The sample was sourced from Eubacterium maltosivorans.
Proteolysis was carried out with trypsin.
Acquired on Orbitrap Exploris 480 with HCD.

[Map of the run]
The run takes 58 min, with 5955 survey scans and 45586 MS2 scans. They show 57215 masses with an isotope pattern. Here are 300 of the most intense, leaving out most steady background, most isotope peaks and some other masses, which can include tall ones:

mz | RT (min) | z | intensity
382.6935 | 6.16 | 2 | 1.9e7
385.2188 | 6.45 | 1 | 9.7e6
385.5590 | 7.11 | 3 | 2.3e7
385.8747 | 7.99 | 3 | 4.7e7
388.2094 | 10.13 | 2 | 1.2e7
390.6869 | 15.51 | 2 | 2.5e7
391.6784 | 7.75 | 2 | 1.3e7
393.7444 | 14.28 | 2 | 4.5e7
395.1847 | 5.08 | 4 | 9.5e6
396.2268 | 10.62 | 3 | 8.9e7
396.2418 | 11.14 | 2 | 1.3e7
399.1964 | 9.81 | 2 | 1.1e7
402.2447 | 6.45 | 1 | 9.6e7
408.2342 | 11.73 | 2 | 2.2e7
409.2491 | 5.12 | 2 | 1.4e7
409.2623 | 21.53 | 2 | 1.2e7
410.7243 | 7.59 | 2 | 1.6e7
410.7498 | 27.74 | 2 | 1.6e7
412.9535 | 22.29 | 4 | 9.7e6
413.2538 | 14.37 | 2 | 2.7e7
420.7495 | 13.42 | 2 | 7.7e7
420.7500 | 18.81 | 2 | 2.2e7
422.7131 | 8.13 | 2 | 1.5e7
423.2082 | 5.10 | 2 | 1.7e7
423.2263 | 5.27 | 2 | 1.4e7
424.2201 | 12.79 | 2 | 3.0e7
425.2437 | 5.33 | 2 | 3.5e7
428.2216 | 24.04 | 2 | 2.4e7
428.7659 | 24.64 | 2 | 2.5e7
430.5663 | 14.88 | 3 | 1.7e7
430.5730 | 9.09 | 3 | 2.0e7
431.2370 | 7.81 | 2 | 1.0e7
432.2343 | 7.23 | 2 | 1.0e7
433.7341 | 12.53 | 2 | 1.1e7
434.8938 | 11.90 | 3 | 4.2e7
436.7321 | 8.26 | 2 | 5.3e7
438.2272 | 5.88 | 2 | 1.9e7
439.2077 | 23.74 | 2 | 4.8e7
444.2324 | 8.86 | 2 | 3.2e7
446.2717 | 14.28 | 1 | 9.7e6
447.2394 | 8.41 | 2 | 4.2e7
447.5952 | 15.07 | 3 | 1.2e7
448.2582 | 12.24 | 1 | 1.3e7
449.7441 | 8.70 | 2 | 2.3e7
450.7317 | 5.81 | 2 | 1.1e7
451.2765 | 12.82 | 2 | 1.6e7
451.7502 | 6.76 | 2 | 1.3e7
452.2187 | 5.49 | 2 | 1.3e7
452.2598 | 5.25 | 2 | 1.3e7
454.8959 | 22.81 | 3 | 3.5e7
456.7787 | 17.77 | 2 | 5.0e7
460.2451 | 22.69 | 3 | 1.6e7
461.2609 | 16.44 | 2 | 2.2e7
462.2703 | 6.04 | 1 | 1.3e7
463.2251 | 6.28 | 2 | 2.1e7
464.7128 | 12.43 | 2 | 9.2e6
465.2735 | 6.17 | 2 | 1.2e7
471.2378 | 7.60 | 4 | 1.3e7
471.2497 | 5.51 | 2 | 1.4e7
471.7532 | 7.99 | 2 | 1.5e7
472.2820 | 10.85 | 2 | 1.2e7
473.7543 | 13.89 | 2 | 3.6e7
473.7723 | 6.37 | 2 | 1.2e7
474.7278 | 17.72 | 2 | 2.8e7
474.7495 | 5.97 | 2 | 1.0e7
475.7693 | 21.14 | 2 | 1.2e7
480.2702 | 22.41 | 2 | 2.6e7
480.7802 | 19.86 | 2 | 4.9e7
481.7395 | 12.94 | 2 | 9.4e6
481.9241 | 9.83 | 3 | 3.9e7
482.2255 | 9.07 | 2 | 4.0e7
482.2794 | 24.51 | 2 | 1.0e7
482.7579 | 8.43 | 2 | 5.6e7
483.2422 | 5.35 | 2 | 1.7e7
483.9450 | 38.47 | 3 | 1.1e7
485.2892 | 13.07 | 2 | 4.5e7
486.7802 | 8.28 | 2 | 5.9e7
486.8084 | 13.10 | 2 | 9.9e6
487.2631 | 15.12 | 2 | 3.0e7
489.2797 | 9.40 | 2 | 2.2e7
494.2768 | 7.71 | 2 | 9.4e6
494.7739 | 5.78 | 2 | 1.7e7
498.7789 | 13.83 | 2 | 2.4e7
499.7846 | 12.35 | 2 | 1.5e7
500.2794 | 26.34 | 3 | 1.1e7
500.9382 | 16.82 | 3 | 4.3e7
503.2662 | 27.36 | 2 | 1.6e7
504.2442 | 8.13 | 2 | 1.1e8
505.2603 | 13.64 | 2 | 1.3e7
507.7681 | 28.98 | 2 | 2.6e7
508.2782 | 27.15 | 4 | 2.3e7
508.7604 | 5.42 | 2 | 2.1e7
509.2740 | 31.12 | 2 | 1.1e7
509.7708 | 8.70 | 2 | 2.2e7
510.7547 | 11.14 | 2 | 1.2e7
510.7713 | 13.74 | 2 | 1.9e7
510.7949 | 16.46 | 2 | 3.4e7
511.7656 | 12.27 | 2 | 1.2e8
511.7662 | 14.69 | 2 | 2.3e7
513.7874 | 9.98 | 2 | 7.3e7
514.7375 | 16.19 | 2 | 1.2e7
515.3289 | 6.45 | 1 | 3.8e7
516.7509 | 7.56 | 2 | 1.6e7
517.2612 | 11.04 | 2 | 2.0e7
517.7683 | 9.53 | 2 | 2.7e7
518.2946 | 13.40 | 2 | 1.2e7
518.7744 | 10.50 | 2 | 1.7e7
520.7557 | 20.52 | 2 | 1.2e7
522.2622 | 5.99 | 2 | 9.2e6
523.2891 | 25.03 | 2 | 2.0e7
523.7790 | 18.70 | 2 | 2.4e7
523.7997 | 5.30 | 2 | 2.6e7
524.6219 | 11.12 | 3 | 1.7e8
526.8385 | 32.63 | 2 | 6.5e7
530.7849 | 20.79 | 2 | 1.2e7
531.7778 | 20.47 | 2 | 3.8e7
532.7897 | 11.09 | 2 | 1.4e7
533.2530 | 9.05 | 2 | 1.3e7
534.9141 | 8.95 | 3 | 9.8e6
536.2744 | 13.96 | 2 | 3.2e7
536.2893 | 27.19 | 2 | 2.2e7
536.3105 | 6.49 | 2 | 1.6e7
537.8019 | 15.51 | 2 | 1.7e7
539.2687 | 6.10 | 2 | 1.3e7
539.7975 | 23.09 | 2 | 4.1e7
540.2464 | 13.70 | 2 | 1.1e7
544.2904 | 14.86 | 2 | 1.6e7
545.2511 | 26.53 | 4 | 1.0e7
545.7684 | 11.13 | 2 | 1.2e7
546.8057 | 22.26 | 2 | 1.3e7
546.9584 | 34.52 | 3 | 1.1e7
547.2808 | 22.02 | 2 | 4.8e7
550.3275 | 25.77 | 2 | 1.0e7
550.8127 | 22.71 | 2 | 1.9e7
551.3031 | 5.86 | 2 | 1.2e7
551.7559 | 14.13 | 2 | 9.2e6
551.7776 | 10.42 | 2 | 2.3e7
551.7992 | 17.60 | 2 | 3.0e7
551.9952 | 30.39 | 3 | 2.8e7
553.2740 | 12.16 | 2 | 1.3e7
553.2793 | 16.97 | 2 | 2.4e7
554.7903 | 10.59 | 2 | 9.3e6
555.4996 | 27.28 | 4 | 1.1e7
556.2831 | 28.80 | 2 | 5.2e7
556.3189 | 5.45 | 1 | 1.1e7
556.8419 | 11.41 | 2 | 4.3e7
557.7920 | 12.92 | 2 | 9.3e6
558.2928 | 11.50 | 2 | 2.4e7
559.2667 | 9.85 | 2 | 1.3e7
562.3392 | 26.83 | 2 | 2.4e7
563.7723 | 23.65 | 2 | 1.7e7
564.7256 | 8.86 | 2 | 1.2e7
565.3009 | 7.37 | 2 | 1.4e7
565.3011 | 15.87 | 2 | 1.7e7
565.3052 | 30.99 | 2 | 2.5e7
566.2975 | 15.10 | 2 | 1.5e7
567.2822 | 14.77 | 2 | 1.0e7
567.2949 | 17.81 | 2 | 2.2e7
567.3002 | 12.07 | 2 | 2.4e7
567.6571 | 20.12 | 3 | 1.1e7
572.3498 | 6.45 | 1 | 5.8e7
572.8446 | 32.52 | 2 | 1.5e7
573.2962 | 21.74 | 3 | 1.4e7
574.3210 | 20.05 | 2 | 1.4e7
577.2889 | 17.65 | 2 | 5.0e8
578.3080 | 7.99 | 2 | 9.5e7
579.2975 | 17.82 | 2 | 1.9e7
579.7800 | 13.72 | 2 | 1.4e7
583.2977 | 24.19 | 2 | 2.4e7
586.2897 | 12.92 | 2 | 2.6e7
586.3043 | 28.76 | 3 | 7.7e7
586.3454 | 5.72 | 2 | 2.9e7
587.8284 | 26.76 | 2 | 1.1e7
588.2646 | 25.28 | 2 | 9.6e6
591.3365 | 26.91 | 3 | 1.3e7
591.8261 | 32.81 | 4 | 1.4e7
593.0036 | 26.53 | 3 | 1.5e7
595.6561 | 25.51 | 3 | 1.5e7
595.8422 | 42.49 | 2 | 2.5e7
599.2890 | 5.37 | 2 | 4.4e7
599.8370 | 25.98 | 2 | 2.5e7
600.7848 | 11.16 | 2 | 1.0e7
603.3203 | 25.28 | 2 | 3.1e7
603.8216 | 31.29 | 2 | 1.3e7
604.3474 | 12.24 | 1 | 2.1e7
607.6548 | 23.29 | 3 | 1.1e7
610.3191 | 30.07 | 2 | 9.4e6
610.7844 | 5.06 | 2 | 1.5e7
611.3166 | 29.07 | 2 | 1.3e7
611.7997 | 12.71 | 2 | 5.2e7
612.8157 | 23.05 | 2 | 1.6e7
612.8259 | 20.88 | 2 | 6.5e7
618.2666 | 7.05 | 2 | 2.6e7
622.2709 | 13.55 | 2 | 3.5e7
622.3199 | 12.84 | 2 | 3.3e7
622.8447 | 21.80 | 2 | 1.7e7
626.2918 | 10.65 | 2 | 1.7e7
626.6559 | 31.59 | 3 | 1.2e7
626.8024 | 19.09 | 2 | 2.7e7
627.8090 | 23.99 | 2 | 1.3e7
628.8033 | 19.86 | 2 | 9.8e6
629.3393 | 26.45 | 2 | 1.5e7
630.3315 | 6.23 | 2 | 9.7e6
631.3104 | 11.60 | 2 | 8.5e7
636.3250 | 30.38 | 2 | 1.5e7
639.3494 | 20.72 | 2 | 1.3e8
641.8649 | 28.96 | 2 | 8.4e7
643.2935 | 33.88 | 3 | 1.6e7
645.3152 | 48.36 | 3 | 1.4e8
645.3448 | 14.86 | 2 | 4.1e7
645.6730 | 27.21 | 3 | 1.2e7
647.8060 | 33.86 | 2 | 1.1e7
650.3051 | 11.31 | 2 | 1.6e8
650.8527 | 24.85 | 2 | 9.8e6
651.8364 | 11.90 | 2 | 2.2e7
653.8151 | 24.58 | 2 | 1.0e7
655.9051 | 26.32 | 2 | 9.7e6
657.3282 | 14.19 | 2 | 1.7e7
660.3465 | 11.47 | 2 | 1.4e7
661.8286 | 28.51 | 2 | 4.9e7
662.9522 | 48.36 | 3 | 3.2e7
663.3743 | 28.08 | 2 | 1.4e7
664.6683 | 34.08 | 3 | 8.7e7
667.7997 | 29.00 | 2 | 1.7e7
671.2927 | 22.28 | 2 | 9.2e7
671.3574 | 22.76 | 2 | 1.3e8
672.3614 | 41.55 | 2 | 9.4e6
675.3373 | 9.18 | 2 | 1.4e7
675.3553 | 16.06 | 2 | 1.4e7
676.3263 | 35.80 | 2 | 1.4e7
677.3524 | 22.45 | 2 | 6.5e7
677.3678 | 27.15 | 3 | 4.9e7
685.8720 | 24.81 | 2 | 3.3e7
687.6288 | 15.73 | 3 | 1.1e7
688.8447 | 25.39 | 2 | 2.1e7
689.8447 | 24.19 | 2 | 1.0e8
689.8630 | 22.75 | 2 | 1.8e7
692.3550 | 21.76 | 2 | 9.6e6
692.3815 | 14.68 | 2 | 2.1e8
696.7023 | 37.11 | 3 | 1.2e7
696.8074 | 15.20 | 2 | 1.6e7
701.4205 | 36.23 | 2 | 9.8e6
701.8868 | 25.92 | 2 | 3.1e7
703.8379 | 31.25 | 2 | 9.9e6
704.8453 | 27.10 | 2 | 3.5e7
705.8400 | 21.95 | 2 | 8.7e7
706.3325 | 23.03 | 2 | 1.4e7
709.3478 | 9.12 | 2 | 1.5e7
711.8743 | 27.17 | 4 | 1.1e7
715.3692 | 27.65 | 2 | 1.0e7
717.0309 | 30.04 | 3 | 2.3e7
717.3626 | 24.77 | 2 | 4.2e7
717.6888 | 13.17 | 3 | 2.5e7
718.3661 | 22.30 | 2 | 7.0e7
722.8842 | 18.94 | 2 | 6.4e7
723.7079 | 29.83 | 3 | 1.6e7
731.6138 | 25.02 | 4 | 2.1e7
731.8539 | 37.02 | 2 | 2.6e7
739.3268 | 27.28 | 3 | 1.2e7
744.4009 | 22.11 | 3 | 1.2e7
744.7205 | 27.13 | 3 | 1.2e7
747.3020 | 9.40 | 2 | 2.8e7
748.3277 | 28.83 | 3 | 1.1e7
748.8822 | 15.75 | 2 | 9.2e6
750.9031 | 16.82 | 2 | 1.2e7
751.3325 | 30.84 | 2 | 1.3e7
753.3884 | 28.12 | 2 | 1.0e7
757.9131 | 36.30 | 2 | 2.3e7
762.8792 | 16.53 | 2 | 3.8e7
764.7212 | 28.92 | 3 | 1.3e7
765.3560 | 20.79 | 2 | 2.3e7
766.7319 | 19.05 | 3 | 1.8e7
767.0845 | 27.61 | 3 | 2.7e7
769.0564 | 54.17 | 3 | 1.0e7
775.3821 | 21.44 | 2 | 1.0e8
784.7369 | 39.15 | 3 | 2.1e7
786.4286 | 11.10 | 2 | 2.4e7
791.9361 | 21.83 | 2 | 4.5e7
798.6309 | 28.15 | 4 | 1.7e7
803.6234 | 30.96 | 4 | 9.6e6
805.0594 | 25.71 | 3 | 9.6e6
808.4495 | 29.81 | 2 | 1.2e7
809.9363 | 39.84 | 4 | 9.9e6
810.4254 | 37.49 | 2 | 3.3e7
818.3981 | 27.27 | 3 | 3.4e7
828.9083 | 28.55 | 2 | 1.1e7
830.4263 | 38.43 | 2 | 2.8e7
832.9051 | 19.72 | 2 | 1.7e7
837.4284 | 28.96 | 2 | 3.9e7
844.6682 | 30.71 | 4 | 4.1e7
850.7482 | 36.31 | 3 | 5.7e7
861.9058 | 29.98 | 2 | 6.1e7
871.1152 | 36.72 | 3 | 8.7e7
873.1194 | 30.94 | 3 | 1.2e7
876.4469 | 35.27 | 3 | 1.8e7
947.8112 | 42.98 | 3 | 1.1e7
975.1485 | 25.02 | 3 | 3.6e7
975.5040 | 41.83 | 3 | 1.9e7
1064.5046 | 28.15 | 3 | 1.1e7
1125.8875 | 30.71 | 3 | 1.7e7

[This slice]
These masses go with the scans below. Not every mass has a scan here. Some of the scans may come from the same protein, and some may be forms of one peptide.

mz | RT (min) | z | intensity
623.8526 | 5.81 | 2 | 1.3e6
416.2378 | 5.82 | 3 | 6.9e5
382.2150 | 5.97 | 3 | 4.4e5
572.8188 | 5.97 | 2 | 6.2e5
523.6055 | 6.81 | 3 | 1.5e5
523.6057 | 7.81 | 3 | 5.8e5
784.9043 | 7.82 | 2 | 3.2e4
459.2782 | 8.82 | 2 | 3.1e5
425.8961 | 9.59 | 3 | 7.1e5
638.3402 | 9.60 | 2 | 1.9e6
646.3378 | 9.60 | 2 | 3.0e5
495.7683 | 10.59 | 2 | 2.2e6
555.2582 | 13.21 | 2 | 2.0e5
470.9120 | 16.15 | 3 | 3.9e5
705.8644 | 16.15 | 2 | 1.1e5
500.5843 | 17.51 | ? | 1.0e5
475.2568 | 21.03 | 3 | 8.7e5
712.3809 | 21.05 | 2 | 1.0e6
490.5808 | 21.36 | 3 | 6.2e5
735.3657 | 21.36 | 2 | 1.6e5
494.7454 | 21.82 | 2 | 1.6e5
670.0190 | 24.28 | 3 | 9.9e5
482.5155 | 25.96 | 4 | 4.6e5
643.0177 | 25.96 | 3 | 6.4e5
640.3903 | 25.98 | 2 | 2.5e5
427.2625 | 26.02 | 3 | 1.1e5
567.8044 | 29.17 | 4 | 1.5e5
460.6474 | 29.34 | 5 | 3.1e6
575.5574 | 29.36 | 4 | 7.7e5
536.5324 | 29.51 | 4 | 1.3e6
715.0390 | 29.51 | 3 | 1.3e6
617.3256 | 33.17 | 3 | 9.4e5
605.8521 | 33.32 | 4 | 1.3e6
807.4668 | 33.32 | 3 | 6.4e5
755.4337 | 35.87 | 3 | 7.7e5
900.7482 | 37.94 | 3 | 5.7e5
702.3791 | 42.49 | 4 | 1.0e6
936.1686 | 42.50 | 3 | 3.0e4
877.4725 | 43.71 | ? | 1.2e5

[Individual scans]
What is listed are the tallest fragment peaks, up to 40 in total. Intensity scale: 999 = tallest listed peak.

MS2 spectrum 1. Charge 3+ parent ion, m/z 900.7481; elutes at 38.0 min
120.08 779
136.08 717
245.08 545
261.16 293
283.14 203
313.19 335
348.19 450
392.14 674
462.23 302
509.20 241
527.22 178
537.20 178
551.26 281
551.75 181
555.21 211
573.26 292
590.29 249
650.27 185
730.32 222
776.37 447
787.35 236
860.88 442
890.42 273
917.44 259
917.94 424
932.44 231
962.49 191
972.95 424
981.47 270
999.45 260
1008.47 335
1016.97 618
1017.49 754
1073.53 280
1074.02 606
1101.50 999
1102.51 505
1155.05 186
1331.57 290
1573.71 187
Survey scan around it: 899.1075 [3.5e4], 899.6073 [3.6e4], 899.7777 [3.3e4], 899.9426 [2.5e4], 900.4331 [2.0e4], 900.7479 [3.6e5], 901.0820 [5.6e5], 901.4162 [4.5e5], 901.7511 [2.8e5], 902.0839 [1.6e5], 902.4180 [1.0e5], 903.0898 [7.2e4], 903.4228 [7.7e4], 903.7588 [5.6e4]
Match: EDFYLAQLFNKDDPNNWQNSGGK 99%
Protein: Trimethylamine methyltransferase (CPZ25_014370, A0A4P9CC87)
Fragment matches: y10+ = 1101.50, imm F = 120.08, imm Y = 136.08, b3+ = 392.14, y18++ = 1016.97, b2+ = 245.08, y4+ = 348.19, y7+ = 776.37, y15++ = 860.88, y16++ iso1 = 917.94, y17-NH3++ = 972.95, y18-NH3++ = 1008.47, internal LAQ = 313.19, y5+ = 462.23, y3+ = 261.16, y6-NH3+ = 573.26, y12+ = 1331.57, y10++ = 551.26, y19++ = 1073.53, y8+ = 890.42, y17++ = 981.47, y16++ = 917.44, y6+ = 590.29, y14++ = 787.35, y13++ = 730.32, b4+ = 555.21, y14+ = 1573.71, y20++ = 1155.05, b5-H2O+ = 650.27, b4-H2O+ = 537.20, a4+ = 527.22

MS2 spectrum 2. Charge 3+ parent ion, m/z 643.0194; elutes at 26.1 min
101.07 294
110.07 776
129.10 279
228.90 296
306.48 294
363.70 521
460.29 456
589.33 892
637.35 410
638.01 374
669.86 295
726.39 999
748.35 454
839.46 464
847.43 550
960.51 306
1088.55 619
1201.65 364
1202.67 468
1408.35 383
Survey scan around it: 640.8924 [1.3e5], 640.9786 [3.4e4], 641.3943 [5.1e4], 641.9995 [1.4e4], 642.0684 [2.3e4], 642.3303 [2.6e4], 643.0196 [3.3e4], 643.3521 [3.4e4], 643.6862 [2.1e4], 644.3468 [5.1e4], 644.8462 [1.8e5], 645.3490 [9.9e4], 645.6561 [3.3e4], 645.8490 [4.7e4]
Match: FISREDVLQIHEATLR 90%
Protein: Trimethylamine methyltransferase (CPZ25_014370, A0A4P9CC87)
Fragment matches: y6+ = 726.39, y5+ = 589.33, imm H = 110.07, b9+ = 1088.55, b7+ = 847.43, y6++ = 363.70, y7+ = 839.46, y4+ = 460.29, b6+ = 748.35, precursor-NH3+++ = 637.35, b10+ = 1201.65, b8+ = 960.51, b11++ = 669.86, imm Q = 101.07

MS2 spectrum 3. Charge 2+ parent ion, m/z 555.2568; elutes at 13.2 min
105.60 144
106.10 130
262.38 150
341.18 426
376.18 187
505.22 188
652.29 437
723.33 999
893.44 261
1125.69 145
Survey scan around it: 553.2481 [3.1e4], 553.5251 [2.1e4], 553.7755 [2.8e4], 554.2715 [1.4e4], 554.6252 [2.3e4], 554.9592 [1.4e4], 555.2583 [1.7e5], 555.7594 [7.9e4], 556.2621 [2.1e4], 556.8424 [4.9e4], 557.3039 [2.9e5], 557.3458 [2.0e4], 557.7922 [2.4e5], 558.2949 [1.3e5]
Match: ESGIAFENDK 99%
Protein: Trimethylamine methyltransferase (CPZ25_014370, A0A4P9CC87)
Fragment matches: y6+ = 723.33, y5+ = 652.29, y8+ = 893.44, y4+ = 505.22, y3+ = 376.18

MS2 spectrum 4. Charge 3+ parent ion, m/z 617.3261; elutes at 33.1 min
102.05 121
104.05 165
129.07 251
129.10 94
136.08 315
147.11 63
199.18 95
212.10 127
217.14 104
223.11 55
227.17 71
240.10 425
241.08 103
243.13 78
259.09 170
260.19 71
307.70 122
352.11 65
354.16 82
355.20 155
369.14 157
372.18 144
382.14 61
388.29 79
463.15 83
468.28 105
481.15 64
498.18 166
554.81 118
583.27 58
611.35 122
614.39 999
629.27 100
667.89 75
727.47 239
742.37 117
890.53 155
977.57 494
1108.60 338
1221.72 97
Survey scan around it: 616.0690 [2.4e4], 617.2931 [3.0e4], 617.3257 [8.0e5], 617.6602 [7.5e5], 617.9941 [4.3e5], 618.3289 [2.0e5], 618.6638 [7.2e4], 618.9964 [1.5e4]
Match: EQEEIIMSYLPEKLK 99%
Protein: Trimethylamine methyltransferase (CPZ25_014370, A0A4P9CC87)
Fragment matches: y5+ = 614.39, y8+ = 977.57, b2-H2O+ = 240.10, y9+ = 1108.60, imm Y = 136.08, y6+ = 727.47, internal EE = 259.09, b4-H2O+ = 498.18, imm M = 104.05, b3-H2O+ = 369.14, y7+ = 890.53, internal PEK = 355.20, internal EEI = 372.18, y5++ = 307.70, y10++ = 611.35, a1+ = 102.05, y9++ = 554.81, b6+ = 742.37, internal LPEK = 468.28, b2-NH3+ = 241.08, b5+ = 629.27, y10+ = 1221.72, internal II-CO = 199.18, y1-H2O+ = 129.10, internal EEI-H2O = 354.16, y3+ = 388.29, internal EI = 243.13, y11++ = 667.89, y2+ = 260.19, internal II = 227.17, y1+ = 147.11, internal MSY = 382.14

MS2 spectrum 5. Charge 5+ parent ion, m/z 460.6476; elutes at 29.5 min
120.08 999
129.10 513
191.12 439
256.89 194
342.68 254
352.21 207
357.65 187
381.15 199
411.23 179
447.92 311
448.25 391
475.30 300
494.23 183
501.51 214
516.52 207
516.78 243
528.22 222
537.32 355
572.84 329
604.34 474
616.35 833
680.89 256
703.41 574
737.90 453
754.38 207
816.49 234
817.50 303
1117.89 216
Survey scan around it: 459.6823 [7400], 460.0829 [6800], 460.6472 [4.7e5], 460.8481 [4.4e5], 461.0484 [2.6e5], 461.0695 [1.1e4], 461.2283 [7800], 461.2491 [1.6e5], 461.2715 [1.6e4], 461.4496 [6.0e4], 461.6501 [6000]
Match: AFDHQLLDQSAEKIVETAKR 90%
Protein: Small ribosomal subunit protein uS10 (rpsJ, A0A4P9C8C3)
Fragment matches: imm F = 120.08, y11++ = 616.35, y6+ = 703.41, y5+ = 604.34, y13++ = 737.90, a2+ = 191.12, y9++ = 537.32, y10++ = 572.84, y4+ = 475.30, y7+ = 816.49, internal FDHQ = 528.22, y6++ = 352.21, internal DHQ = 381.15

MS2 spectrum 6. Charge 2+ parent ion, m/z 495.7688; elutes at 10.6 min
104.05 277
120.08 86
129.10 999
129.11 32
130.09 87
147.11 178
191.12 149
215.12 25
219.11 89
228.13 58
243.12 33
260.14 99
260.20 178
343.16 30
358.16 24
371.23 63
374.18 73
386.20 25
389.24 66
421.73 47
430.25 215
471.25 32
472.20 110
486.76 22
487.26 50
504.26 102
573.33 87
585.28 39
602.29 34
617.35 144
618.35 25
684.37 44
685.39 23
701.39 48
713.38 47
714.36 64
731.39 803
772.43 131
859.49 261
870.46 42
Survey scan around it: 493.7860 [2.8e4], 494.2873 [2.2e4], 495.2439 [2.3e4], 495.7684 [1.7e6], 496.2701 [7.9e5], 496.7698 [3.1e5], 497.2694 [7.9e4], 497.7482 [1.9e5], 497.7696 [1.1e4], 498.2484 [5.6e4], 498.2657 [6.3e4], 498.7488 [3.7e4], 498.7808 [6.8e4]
Match: MKNLDELK 99%
Protein: YtxH domain-containing protein (CPZ25_000155, A0A4P9C3B5)
Fragment matches: y1-H2O+ = 129.10, y6+ = 731.39, imm M = 104.05, y7+ = 859.49, y7++ = 430.25, y2+ = 260.20, y1+ = 147.11, y5+ = 617.35, y4+ = 504.26, b2+ = 260.14, y1-NH3+ = 130.09, b3+ = 374.18, y3+ = 389.24, y6-NH3+ = 714.36, y3-H2O+ = 371.23, internal NL = 228.13, precursor-NH3++ = 487.26, y6-H2O+ = 713.38, y7-NH3++ = 421.73, b5+ = 602.29, b2-NH3+ = 243.12, internal LDEL = 471.25, internal NLD = 343.16, internal LDE = 358.16

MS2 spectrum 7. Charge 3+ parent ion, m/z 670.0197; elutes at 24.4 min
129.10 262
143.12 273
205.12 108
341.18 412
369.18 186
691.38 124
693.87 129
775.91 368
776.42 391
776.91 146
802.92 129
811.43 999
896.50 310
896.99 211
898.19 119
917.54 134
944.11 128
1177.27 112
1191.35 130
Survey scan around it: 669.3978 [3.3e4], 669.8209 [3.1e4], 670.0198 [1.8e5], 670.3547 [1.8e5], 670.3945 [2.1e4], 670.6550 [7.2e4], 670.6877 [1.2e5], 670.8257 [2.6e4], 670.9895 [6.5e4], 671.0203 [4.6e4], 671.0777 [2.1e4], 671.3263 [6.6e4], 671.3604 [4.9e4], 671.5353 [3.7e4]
Match: ESGIAFENDKIIEIC(pam)KK 35%
Protein: Trimethylamine methyltransferase (CPZ25_014370, A0A4P9CC87), if the peptide is right
Fragment matches: y13++ = 811.43, y12++ iso1 = 776.42, y12++ = 775.91, y15++ = 896.50, y1-H2O+ = 129.10, b4-H2O+ = 369.18, y7+ = 917.54, y11-NH3++ = 693.87, y13-NH3++ = 802.92, y5+ = 691.38

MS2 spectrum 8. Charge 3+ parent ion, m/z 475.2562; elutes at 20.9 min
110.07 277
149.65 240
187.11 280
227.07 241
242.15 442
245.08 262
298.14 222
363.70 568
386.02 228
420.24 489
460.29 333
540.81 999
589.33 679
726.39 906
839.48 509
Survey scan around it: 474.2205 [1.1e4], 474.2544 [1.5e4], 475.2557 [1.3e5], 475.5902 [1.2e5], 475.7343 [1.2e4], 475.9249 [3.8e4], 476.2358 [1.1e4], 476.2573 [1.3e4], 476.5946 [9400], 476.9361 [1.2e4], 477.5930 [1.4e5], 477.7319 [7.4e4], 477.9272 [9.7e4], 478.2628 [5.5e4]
Compared with scan 2, this peptide measures about 503.29 Da lighter. The peaks in common include scan 2's y4+, y5+, y6+ and y6++.
Match: EDVLQIHEATLR 99%
Protein: Trimethylamine methyltransferase (CPZ25_014370, A0A4P9CC87)
Fragment matches: y9++ = 540.81, y6+ = 726.39, y5+ = 589.33, y6++ = 363.70, y7+ = 839.48, y7++ = 420.24, internal LQ = 242.15, y4+ = 460.29, imm H = 110.07, b2+ = 245.08, b2-H2O+ = 227.07

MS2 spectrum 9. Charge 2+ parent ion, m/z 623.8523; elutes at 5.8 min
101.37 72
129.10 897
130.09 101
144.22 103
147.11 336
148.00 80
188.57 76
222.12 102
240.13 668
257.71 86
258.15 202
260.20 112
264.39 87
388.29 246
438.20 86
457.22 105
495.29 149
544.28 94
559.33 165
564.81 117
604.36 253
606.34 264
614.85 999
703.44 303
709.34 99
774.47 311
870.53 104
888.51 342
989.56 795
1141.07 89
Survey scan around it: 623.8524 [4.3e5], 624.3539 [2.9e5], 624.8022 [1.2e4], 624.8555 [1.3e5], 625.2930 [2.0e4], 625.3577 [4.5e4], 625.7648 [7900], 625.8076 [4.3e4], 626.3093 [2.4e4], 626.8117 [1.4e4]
Match: EKTNAVTDKLK 99%
Protein: YtxH domain-containing protein (CPZ25_000155, A0A4P9C3B5)
Fragment matches: precursor-H2O++ = 614.85, y1-H2O+ = 129.10, y9+ = 989.56, b2-H2O+ = 240.13, y8+ = 888.51, y1+ = 147.11, y7+ = 774.47, y6+ = 703.44, y5+ = 604.36, y3+ = 388.29, b2+ = 258.15, y10++ = 559.33, y9++ = 495.29, y2+ = 260.20, y1-NH3+ = 130.09

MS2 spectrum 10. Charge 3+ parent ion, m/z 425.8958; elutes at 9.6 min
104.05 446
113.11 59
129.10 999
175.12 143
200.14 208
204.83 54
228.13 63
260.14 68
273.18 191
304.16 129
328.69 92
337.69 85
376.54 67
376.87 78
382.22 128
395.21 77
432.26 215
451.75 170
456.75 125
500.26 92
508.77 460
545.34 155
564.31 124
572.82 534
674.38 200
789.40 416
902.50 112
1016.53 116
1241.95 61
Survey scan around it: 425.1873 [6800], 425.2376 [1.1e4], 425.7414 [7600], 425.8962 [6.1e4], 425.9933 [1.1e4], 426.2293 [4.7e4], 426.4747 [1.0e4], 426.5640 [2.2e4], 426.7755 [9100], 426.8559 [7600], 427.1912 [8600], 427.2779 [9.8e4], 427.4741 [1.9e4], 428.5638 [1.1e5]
Compared with scan 6, the neutral mass is about 285.14 Da heavier. The peaks in common include scan 6's b2+. Moved by the same mass: scan 6's y1+ to 432.26 (y3+ here), y2+ to 545.34 (y4+ here), y3+ to 674.38 (y5+ here), y4+ to 789.40 (y6+ here), y5+ to 902.50 (y7+ here).
Match: MKNLDELKER 99%
Protein: YtxH domain-containing protein (CPZ25_000155, A0A4P9C3B5)
Fragment matches: y9++ = 572.82, y8++ = 508.77, imm M = 104.05, y6+ = 789.40, y3+ = 432.26, internal NL-CO = 200.14, y5+ = 674.38, y4++ = 273.18, y7++ = 451.75, y4+ = 545.34, y1+ = 175.12, y2+ = 304.16, y9+++ = 382.22, y9-NH3++ = 564.31, y8+ = 1016.53, y7+ = 902.50, y5-H2O++ = 328.69, y8-NH3++ = 500.26, y5++ = 337.69, y6++ = 395.21, b2+ = 260.14, internal NL = 228.13

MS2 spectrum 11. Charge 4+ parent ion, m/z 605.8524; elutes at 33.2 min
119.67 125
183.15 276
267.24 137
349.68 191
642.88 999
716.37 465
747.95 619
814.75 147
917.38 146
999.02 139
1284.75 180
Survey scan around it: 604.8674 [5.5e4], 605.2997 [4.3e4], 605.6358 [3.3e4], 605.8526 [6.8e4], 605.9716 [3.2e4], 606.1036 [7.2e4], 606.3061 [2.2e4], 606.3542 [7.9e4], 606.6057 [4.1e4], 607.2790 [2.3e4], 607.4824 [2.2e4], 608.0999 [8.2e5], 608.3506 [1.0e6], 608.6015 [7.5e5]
Match: RTGASVSGPIPLPTDKEVITILR 60%
Protein: Small ribosomal subunit protein uS10 (rpsJ, A0A4P9C8C3), if the peptide is right
Fragment matches: y11++ = 642.88, y13++ = 747.95, b8+ = 716.37, b8-H2O++ = 349.68, y11+ = 1284.75

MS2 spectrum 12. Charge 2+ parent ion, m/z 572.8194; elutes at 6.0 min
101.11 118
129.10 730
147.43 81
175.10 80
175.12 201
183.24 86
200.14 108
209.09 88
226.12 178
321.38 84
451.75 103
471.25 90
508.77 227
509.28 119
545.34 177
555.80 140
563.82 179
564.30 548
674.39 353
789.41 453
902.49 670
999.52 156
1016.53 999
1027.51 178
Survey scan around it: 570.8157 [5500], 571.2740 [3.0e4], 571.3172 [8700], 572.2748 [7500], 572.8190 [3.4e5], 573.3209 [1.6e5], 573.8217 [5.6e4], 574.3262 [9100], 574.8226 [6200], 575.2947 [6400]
Against scan 10, the neutral mass is about 131.04 Da lighter. Recurring here: that scan's y1+, y4+, y5+, y6+, y7+, y7++, y8+ and y8++.
Match: KNLDELKER 99%
Protein: YtxH domain-containing protein (CPZ25_000155, A0A4P9C3B5)
Fragment matches: y8+ = 1016.53, y7+ = 902.49, precursor-NH3++ = 564.30, y6+ = 789.41, y5+ = 674.39, y8++ = 508.77, y1+ = 175.12, precursor-H2O++ = 563.82, b2-NH3+ = 226.12, y4+ = 545.34, y8-NH3+ = 999.52, a1+ = 101.11, y7++ = 451.75, b4+ = 471.25

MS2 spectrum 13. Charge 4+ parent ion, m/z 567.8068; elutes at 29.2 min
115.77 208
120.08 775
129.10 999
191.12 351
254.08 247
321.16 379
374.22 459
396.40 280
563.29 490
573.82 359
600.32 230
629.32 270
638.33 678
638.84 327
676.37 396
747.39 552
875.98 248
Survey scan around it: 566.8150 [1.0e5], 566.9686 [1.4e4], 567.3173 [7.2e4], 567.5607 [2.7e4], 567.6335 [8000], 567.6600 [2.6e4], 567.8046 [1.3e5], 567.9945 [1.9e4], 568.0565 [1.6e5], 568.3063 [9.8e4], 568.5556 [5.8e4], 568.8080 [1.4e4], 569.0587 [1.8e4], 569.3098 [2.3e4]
Match: IFKESGIAFENDKIIEIC(pam)K 40%
Protein: Trimethylamine methyltransferase (CPZ25_014370, A0A4P9CC87), if the peptide is right
Fragment matches: y1-H2O+ = 129.10, imm F = 120.08, y10++ = 638.33, y12++ = 747.39, y4+ = 563.29, y5+ = 676.37, y2+ = 321.16, y9++ = 573.82, y10-H2O++ = 629.32

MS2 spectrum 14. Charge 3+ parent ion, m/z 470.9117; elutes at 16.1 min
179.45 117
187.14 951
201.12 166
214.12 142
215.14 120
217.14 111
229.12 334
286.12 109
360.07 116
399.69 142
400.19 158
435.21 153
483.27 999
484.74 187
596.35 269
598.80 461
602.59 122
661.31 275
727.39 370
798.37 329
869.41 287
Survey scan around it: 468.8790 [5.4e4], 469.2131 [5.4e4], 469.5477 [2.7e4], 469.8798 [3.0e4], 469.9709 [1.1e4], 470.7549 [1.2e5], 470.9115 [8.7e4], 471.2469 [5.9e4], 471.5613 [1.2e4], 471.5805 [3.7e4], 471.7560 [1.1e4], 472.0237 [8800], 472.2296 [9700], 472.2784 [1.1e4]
Match: TIVEVAHEEVER 90%
Protein: Trimethylamine methyltransferase (CPZ25_014370, A0A4P9CC87)
Fragment matches: a2+ = 187.14, y10++ = 598.80, internal VE = 229.12, y6+ = 798.37, y7+ = 869.41, y5+ = 661.31, y8++ = 484.74, internal VE-CO = 201.12, y7++ = 435.21, y6++ = 399.69, b2+ = 215.14

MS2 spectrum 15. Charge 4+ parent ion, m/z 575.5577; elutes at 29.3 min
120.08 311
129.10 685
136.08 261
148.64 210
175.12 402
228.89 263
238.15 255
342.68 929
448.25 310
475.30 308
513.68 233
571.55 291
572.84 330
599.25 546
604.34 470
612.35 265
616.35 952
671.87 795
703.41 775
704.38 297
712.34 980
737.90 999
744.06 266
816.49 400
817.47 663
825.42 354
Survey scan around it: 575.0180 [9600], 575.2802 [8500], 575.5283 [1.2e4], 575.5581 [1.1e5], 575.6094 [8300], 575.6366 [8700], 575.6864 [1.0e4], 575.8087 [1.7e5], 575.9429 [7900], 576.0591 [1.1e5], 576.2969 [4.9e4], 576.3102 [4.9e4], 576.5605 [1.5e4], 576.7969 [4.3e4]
Same neutral mass as scan 5, at another charge and at about the same time. Shared peaks include scan 5's y4+, y5+, y6+, y7+, y10++, y11++ and y13++.
Match: AFDHQLLDQSAEKIVETAKR 99%
Protein: Small ribosomal subunit protein uS10 (rpsJ, A0A4P9C8C3)
Fragment matches: y13++ = 737.90, b6+ = 712.34, y11++ = 616.35, y12-NH3++ = 671.87, y6+ = 703.41, b5+ = 599.25, y5+ = 604.34, y1+ = 175.12, y7+ = 816.49, b7+ = 825.42, y10++ = 572.84, imm F = 120.08, y4+ = 475.30, y4++ = 238.15

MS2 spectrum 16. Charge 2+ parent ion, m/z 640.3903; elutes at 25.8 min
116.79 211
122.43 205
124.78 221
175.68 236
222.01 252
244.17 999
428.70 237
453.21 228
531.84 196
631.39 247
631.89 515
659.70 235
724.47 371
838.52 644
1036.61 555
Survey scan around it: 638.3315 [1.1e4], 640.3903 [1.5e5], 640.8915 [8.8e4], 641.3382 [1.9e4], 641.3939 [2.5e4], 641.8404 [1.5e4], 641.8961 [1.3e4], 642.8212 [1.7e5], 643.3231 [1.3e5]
Match: RLIDILNPTPK 90%
Protein: Small ribosomal subunit protein uS10 (rpsJ, A0A4P9C8C3)
Fragment matches: y2+ = 244.17, b7+ = 838.52, b9+ = 1036.61, precursor-NH3++ = 631.89, b6+ = 724.47, precursor-H2O++ = 631.39

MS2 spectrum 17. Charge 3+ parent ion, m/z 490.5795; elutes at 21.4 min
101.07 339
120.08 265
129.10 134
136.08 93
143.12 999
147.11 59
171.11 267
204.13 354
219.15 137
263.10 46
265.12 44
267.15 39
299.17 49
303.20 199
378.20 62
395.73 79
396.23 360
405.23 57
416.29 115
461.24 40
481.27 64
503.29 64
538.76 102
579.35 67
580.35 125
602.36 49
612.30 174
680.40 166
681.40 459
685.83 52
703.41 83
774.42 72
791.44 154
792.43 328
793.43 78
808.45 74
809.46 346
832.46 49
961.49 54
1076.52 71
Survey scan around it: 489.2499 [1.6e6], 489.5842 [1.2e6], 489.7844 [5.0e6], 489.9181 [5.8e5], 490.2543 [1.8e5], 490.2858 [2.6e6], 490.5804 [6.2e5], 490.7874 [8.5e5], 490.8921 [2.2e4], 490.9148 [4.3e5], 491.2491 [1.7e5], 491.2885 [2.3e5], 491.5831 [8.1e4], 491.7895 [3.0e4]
Match: VFFDEETVEKAR 99%
Protein: Trimethylamine methyltransferase (CPZ25_014370, A0A4P9CC87)
Fragment matches: imm F = 120.08, y10++ = 612.30, a2+ = 219.15, y9++ = 538.76, y6+ = 703.41, y9+ = 1076.52, y4+ = 503.29, y8+ = 961.49, y11++ = 685.83, y5+ = 602.36, y7+ = 832.46

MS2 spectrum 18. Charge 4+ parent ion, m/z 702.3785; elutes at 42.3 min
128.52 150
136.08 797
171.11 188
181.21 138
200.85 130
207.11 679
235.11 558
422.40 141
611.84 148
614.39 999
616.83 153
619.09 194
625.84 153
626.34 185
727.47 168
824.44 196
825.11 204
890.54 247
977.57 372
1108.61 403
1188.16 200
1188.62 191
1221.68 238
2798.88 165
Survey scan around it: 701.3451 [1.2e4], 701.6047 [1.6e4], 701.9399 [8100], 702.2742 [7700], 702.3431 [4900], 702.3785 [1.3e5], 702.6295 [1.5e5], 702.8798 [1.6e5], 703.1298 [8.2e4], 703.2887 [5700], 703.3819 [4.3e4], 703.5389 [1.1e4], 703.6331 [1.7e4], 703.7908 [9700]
Relative to scan 4, the neutral mass is about 956.53 Da heavier. Recurring here: that scan's y5+, y6+, y7+, y8+ and y9+.
Match: AYTPPVLSKEQEEIIMSYLPEKLK 90%
Protein: Trimethylamine methyltransferase (CPZ25_014370, A0A4P9CC87)
Fragment matches: y5+ = 614.39, imm Y = 136.08, a2+ = 207.11, b2+ = 235.11, y9+ = 1108.61, y8+ = 977.57, y7+ = 890.54, y10+ = 1221.68, y21+++ = 824.44, y6+ = 727.47

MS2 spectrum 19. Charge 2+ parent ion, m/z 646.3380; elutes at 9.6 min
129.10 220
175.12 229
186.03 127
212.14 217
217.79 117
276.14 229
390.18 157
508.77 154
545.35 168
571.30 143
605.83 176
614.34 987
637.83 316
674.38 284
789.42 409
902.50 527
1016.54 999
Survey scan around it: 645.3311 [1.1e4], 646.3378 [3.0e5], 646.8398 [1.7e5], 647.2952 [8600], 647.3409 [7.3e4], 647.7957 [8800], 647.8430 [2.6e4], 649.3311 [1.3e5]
Compared with scan 10, the neutral mass is about 16.00 Da heavier. Shared peaks include that scan's y1+, y5+, y6+, y7+, y8+ and y8++. Shifted by that mass: scan 10's b2+ to 276.14.
Match: M(ox)KNLDELKER 99%
Protein: YtxH domain-containing protein (CPZ25_000155, A0A4P9C3B5)
Fragment matches: y8+ = 1016.54, precursor-CH4SO++ = 614.34, y7+ = 902.50, y6+ = 789.42, precursor-NH3++ = 637.83, y5+ = 674.38, y1+ = 175.12, b2+ = 276.14, b2-CH4SO+ = 212.14, b3+ = 390.18, y8++ = 508.77

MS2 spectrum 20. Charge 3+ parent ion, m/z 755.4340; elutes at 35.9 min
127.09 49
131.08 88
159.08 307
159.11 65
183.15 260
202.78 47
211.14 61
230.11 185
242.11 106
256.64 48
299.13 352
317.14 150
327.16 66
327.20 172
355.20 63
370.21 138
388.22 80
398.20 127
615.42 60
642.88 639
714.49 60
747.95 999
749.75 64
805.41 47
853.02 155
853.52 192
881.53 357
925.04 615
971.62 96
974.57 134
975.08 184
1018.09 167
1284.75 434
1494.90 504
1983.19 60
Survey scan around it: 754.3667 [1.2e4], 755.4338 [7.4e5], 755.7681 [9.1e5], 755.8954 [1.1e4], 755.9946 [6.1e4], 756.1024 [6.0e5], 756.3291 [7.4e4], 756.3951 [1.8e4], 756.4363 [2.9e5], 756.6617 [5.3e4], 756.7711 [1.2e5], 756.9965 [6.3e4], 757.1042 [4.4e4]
Match: TGASVSGPIPLPTDKEVITILR 99%
Protein: Small ribosomal subunit protein uS10 (rpsJ, A0A4P9C8C3)
Fragment matches: y13++ = 747.95, y11++ = 642.88, y17++ = 925.04, y13+ = 1494.90, y11+ = 1284.75, y16++ = 881.53, b4-H2O+ = 299.13, b2+ = 159.08, internal PI-CO = 183.15, b3+ = 230.11, y18++ iso1 = 975.08, y19++ = 1018.09, y15++ = 853.02, b4+ = 317.14, y18++ = 974.57, b5-H2O+ = 398.20, internal SGP = 242.11, y8+ = 971.62, a2+ = 131.08, precursor-NH3+++ = 749.75, internal SGPI = 355.20, internal PI = 211.14, y6+ = 714.49, y5+ = 615.42

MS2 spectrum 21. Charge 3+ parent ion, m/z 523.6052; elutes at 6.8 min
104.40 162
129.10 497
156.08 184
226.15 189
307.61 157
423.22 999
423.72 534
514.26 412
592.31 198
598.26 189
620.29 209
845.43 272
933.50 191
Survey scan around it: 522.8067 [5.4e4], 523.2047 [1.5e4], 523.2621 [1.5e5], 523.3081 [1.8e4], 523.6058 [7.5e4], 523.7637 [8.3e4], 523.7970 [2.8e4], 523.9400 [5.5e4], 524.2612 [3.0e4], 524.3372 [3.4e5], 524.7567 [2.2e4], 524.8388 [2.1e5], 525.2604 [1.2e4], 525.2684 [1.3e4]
Match: TNAVTDKLKDQQAH 60%
Protein: YtxH domain-containing protein (CPZ25_000155, A0A4P9C3B5), if the peptide is right
Fragment matches: y10++ = 592.31, y5+ = 598.26, y1+ = 156.08

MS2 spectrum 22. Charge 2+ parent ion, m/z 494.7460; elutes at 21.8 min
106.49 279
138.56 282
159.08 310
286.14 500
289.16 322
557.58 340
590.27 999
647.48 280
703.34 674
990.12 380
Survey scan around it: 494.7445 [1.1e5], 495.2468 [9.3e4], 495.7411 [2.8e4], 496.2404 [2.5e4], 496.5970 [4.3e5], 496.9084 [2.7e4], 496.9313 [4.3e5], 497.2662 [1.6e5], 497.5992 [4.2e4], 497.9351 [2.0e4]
Match: GDILWDNR 90%
Protein: Phytoene desaturase (CPZ25_008615, A0A4P9C799)
Fragment matches: y4+ = 590.27, y5+ = 703.34, b3+ = 286.14, y2+ = 289.16

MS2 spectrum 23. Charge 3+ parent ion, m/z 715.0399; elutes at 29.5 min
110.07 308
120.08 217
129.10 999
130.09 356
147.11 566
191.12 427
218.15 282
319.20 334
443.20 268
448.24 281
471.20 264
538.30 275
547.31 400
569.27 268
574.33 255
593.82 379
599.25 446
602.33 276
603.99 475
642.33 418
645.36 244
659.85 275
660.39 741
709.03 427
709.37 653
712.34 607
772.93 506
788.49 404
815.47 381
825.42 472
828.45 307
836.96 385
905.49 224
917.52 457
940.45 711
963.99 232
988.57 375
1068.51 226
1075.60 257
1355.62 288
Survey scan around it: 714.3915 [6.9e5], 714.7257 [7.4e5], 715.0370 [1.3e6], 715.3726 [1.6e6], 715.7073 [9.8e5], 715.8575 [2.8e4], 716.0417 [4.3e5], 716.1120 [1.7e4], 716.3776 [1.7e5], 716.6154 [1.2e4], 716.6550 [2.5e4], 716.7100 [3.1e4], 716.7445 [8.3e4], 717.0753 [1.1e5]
Compared with scan 5, this peptide measures about 156.10 Da lighter. Moved by the same mass, divided by the ion's charge: scan 5's y4+ to 319.20 (y3+ here), y5+ to 448.24 (y4+ here), y6+ to 547.31 (y5+ here), y7+ to 660.39 (y6+ here), y11++ to 538.30 (y10++ here).
Match: AFDHQLLDQSAEKIVETAK 99%
Protein: Small ribosomal subunit protein uS10 (rpsJ, A0A4P9C8C3)
Fragment matches: y1-H2O+ = 129.10, y6+ = 660.39, b8+ = 940.45, precursor-NH3+++ = 709.37, b6+ = 712.34, y1+ = 147.11, y14++ = 772.93, y16+++ = 603.99, b7+ = 825.42, y8+ = 917.52, b5+ = 599.25, a2+ = 191.12, precursor-H2O+++ = 709.03, y17+++ = 642.33, y7+ = 788.49, y5+ = 547.31, y15++ = 836.96, y11-NH3++ = 593.82, y9+ = 988.57, y1-NH3+ = 130.09, y3+ = 319.20, imm H = 110.07, y15-NH3++ = 828.45, b12+ = 1355.62, y2+ = 218.15, y4+ = 448.24, y11++ = 602.33, y10++ = 538.30, y12++ = 659.85, a4+ = 443.20, b10-H2O++ = 569.27, b4+ = 471.20, y10+ = 1075.60, b9+ = 1068.51, y16++ = 905.49, imm F = 120.08

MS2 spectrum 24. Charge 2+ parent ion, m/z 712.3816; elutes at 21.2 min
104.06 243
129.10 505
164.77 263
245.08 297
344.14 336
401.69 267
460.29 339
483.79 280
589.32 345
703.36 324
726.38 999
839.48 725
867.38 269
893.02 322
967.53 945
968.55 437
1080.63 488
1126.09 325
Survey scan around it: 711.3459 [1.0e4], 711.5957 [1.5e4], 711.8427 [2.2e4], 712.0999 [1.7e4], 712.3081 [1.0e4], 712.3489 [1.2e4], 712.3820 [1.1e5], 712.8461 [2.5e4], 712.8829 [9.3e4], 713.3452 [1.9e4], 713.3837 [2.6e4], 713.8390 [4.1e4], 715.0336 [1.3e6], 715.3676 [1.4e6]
The same neutral mass as scan 8, at another charge and at about the same time. Shared peaks include that scan's b2+, y4+, y5+, y6+ and y7+.
Match: EDVLQIHEATLR 99%
Protein: Trimethylamine methyltransferase (CPZ25_014370, A0A4P9CC87)
Fragment matches: y6+ = 726.38, y8+ = 967.53, y7+ = 839.48, y9+ = 1080.63, y5+ = 589.32, y4+ = 460.29, b3+ = 344.14, b2+ = 245.08

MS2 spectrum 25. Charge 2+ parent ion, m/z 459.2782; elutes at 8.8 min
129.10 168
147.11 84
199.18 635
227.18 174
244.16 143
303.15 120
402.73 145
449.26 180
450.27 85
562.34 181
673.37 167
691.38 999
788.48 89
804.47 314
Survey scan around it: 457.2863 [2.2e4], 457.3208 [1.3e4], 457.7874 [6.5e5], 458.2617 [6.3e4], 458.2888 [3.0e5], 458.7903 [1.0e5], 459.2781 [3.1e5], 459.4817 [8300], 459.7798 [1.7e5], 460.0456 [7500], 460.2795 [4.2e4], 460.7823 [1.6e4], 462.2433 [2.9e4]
Match: IIEIC(pam)KK 35%; ILEIC(pam)KK 35%
Leucine and isoleucine cannot be told apart here.
Protein: Trimethylamine methyltransferase (CPZ25_014370, A0A4P9CC87), if the peptide is right
Fragment matches, taking the likeliest candidate: y5+ = 691.38, a2+ = 199.18, y6+ = 804.47, y4+ = 562.34, y3+ = 449.26, b2+ = 227.18, y1-H2O+ = 129.10, y5-H2O+ = 673.37, y6++ = 402.73, internal C(pam)K = 303.15, precursor-H2O++ = 450.27, y1+ = 147.11

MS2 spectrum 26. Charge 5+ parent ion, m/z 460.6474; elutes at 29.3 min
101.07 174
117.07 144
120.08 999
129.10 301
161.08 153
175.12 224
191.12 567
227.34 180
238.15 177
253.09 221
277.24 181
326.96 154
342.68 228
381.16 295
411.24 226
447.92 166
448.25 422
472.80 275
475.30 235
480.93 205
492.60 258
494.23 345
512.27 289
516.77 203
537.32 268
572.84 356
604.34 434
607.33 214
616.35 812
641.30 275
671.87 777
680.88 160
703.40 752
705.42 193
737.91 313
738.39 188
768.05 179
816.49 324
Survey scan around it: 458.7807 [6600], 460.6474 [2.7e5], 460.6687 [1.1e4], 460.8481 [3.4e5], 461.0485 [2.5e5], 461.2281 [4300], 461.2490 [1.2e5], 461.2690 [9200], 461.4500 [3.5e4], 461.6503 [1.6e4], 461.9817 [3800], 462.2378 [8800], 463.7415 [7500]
Same precursor as scan 5 and at about the same time. Shared peaks include scan 5's y4+, y5+, y6+, y7+, y9++, y10++, y11++ and y13++.
Match: AFDHQLLDQSAEKIVETAKR 99%
Protein: Small ribosomal subunit protein uS10 (rpsJ, A0A4P9C8C3)
Fragment matches: imm F = 120.08, y11++ = 616.35, y12-NH3++ = 671.87, y6+ = 703.40, a2+ = 191.12, y5+ = 604.34, y10++ = 572.84, internal DHQL = 494.23, y7+ = 816.49, y13++ = 737.91, y8++ = 472.80, y9++ = 537.32, y4+ = 475.30, y11+++ = 411.24, y1+ = 175.12, internal DH = 253.09, y4++ = 238.15, imm Q = 101.07

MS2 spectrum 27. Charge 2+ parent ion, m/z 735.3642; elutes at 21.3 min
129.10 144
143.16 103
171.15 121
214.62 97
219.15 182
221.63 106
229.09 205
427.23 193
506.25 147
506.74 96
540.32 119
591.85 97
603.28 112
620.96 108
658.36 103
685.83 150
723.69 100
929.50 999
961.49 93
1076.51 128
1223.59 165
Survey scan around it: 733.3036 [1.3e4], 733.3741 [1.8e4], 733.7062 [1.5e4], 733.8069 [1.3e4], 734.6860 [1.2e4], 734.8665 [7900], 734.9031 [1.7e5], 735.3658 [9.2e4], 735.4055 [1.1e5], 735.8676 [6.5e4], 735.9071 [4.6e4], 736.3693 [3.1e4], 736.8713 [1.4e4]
The same neutral mass as scan 17, at another charge and at about the same time. The peaks in common include scan 17's y8+, y9+ and y11++.
Match: VFFDEETVEKAR 90%
Protein: Trimethylamine methyltransferase (CPZ25_014370, A0A4P9CC87)
Fragment matches: a2+ = 219.15, y10+ = 1223.59, y11++ = 685.83, y9+ = 1076.51, y8+ = 961.49

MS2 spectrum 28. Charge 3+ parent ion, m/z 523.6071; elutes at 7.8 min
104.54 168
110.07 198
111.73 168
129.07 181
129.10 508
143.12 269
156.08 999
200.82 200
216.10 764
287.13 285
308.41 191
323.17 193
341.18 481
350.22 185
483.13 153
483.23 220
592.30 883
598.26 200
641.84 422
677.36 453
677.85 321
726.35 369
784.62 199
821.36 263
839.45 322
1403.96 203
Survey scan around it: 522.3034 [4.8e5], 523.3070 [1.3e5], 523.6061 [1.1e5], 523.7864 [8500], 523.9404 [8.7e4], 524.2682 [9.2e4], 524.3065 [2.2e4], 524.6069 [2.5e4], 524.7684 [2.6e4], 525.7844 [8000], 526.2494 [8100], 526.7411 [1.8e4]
Match: TNAVTDKLKDQQAH 99%
Protein: YtxH domain-containing protein (CPZ25_000155, A0A4P9C3B5)
Fragment matches: y1+ = 156.08, y10++ = 592.30, b2+ = 216.10, y12++ = 677.36, y11++ = 641.84, y6+ = 726.35, y7+ = 839.45, b3+ = 287.13, y4+ = 483.23, y5+ = 598.26, imm H = 110.07

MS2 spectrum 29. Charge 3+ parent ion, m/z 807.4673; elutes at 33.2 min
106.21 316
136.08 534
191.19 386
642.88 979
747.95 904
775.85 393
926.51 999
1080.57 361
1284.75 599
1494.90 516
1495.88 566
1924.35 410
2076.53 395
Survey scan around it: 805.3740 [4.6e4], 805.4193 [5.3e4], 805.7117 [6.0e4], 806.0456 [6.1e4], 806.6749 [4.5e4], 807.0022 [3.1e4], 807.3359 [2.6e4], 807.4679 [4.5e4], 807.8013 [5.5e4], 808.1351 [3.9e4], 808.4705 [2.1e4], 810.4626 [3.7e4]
Compared with scan 20, this peptide measures about 156.10 Da heavier. The peaks in common include scan 20's y11+, y11++, y13+ and y13++.
Match: RTGASVSGPIPLPTDKEVITILR 60%
Protein: Small ribosomal subunit protein uS10 (rpsJ, A0A4P9C8C3), if the peptide is right
Fragment matches: b10+ = 926.51, y11++ = 642.88, y13++ = 747.95, y11+ = 1284.75, y13+ = 1494.90

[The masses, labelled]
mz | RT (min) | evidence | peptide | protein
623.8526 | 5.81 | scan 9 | EKTNAVTDKLK | YtxH domain-containing protein (A0A4P9C3B5)
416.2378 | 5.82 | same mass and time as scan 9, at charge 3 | EKTNAVTDKLK | YtxH domain-containing protein (A0A4P9C3B5)
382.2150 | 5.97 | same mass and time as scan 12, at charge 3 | KNLDELKER | YtxH domain-containing protein (A0A4P9C3B5)
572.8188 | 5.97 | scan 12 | KNLDELKER | YtxH domain-containing protein (A0A4P9C3B5)
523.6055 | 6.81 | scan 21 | TNAVTDKLKDQQAH (uncertain) | YtxH domain-containing protein (A0A4P9C3B5), if the peptide is right
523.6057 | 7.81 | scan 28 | TNAVTDKLKDQQAH | YtxH domain-containing protein (A0A4P9C3B5)
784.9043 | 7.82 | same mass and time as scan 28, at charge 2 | TNAVTDKLKDQQAH | YtxH domain-containing protein (A0A4P9C3B5)
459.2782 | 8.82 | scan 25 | IIEIC(pam)KK (only a guess) | Trimethylamine methyltransferase (A0A4P9CC87), if the peptide is right
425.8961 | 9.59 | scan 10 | MKNLDELKER | YtxH domain-containing protein (A0A4P9C3B5)
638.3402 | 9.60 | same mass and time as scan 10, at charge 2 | MKNLDELKER | YtxH domain-containing protein (A0A4P9C3B5)
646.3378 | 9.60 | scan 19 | M(ox)KNLDELKER | YtxH domain-containing protein (A0A4P9C3B5)
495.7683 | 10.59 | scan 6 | MKNLDELK | YtxH domain-containing protein (A0A4P9C3B5)
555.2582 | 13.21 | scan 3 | ESGIAFENDK | Trimethylamine methyltransferase (A0A4P9CC87)
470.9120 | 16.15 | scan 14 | TIVEVAHEEVER | Trimethylamine methyltransferase (A0A4P9CC87)
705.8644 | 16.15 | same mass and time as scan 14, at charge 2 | TIVEVAHEEVER | Trimethylamine methyltransferase (A0A4P9CC87)
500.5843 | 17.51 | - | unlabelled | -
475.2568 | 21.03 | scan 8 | EDVLQIHEATLR | Trimethylamine methyltransferase (A0A4P9CC87)
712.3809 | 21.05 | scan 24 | EDVLQIHEATLR | Trimethylamine methyltransferase (A0A4P9CC87)
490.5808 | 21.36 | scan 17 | VFFDEETVEKAR | Trimethylamine methyltransferase (A0A4P9CC87)
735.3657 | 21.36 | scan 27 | VFFDEETVEKAR | Trimethylamine methyltransferase (A0A4P9CC87)
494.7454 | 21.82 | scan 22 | GDILWDNR | Phytoene desaturase (A0A4P9C799)
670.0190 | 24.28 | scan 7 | ESGIAFENDKIIEIC(pam)KK (only a guess) | Trimethylamine methyltransferase (A0A4P9CC87), if the peptide is right
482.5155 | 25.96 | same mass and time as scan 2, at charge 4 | FISREDVLQIHEATLR | Trimethylamine methyltransferase (A0A4P9CC87)
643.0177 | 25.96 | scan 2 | FISREDVLQIHEATLR | Trimethylamine methyltransferase (A0A4P9CC87)
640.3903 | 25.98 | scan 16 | RLIDILNPTPK | rpsJ
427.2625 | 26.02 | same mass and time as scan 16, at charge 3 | RLIDILNPTPK | rpsJ
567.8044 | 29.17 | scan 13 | IFKESGIAFENDKIIEIC(pam)K (only a guess) | Trimethylamine methyltransferase (A0A4P9CC87), if the peptide is right
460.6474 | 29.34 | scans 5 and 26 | AFDHQLLDQSAEKIVETAKR | rpsJ
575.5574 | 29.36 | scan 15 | AFDHQLLDQSAEKIVETAKR | rpsJ
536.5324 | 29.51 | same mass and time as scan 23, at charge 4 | AFDHQLLDQSAEKIVETAK | rpsJ
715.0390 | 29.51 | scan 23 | AFDHQLLDQSAEKIVETAK | rpsJ
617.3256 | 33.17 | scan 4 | EQEEIIMSYLPEKLK | Trimethylamine methyltransferase (A0A4P9CC87)
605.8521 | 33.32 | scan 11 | RTGASVSGPIPLPTDKEVITILR (uncertain) | rpsJ, if the peptide is right
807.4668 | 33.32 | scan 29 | RTGASVSGPIPLPTDKEVITILR (uncertain) | rpsJ, if the peptide is right
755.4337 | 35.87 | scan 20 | TGASVSGPIPLPTDKEVITILR | rpsJ
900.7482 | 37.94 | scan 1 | EDFYLAQLFNKDDPNNWQNSGGK | Trimethylamine methyltransferase (A0A4P9CC87)
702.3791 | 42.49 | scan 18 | AYTPPVLSKEQEEIIMSYLPEKLK | Trimethylamine methyltransferase (A0A4P9CC87)
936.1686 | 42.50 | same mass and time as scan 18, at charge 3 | AYTPPVLSKEQEEIIMSYLPEKLK | Trimethylamine methyltransferase (A0A4P9CC87)
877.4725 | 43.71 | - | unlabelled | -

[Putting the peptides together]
- Scans 1, 2, 3, 4, 8, 14, 17, 18, 24 and 27: 8 peptides of Trimethylamine methyltransferase (CPZ25_014370, A0A4P9CC87). These scans cover residues 7-22, 26-35, 52-63, 416-450 and 454-477 of its 480 residues. Scans 7, 13 and 25 may belong here too.
- Scans 5, 15, 16, 20, 23 and 26: 4 peptides of Small ribosomal subunit protein uS10 (rpsJ, A0A4P9C8C3). These scans cover residues 12-53 and 72-82 of its 102 residues. Scans 11 and 29 may belong here too.
- Scans 6, 9, 10, 12, 19 and 28: 5 peptides of YtxH domain-containing protein (CPZ25_000155, A0A4P9C3B5). These scans cover residues 1-10 and 104-119 of its 119 residues. Scan 21 may belong here too.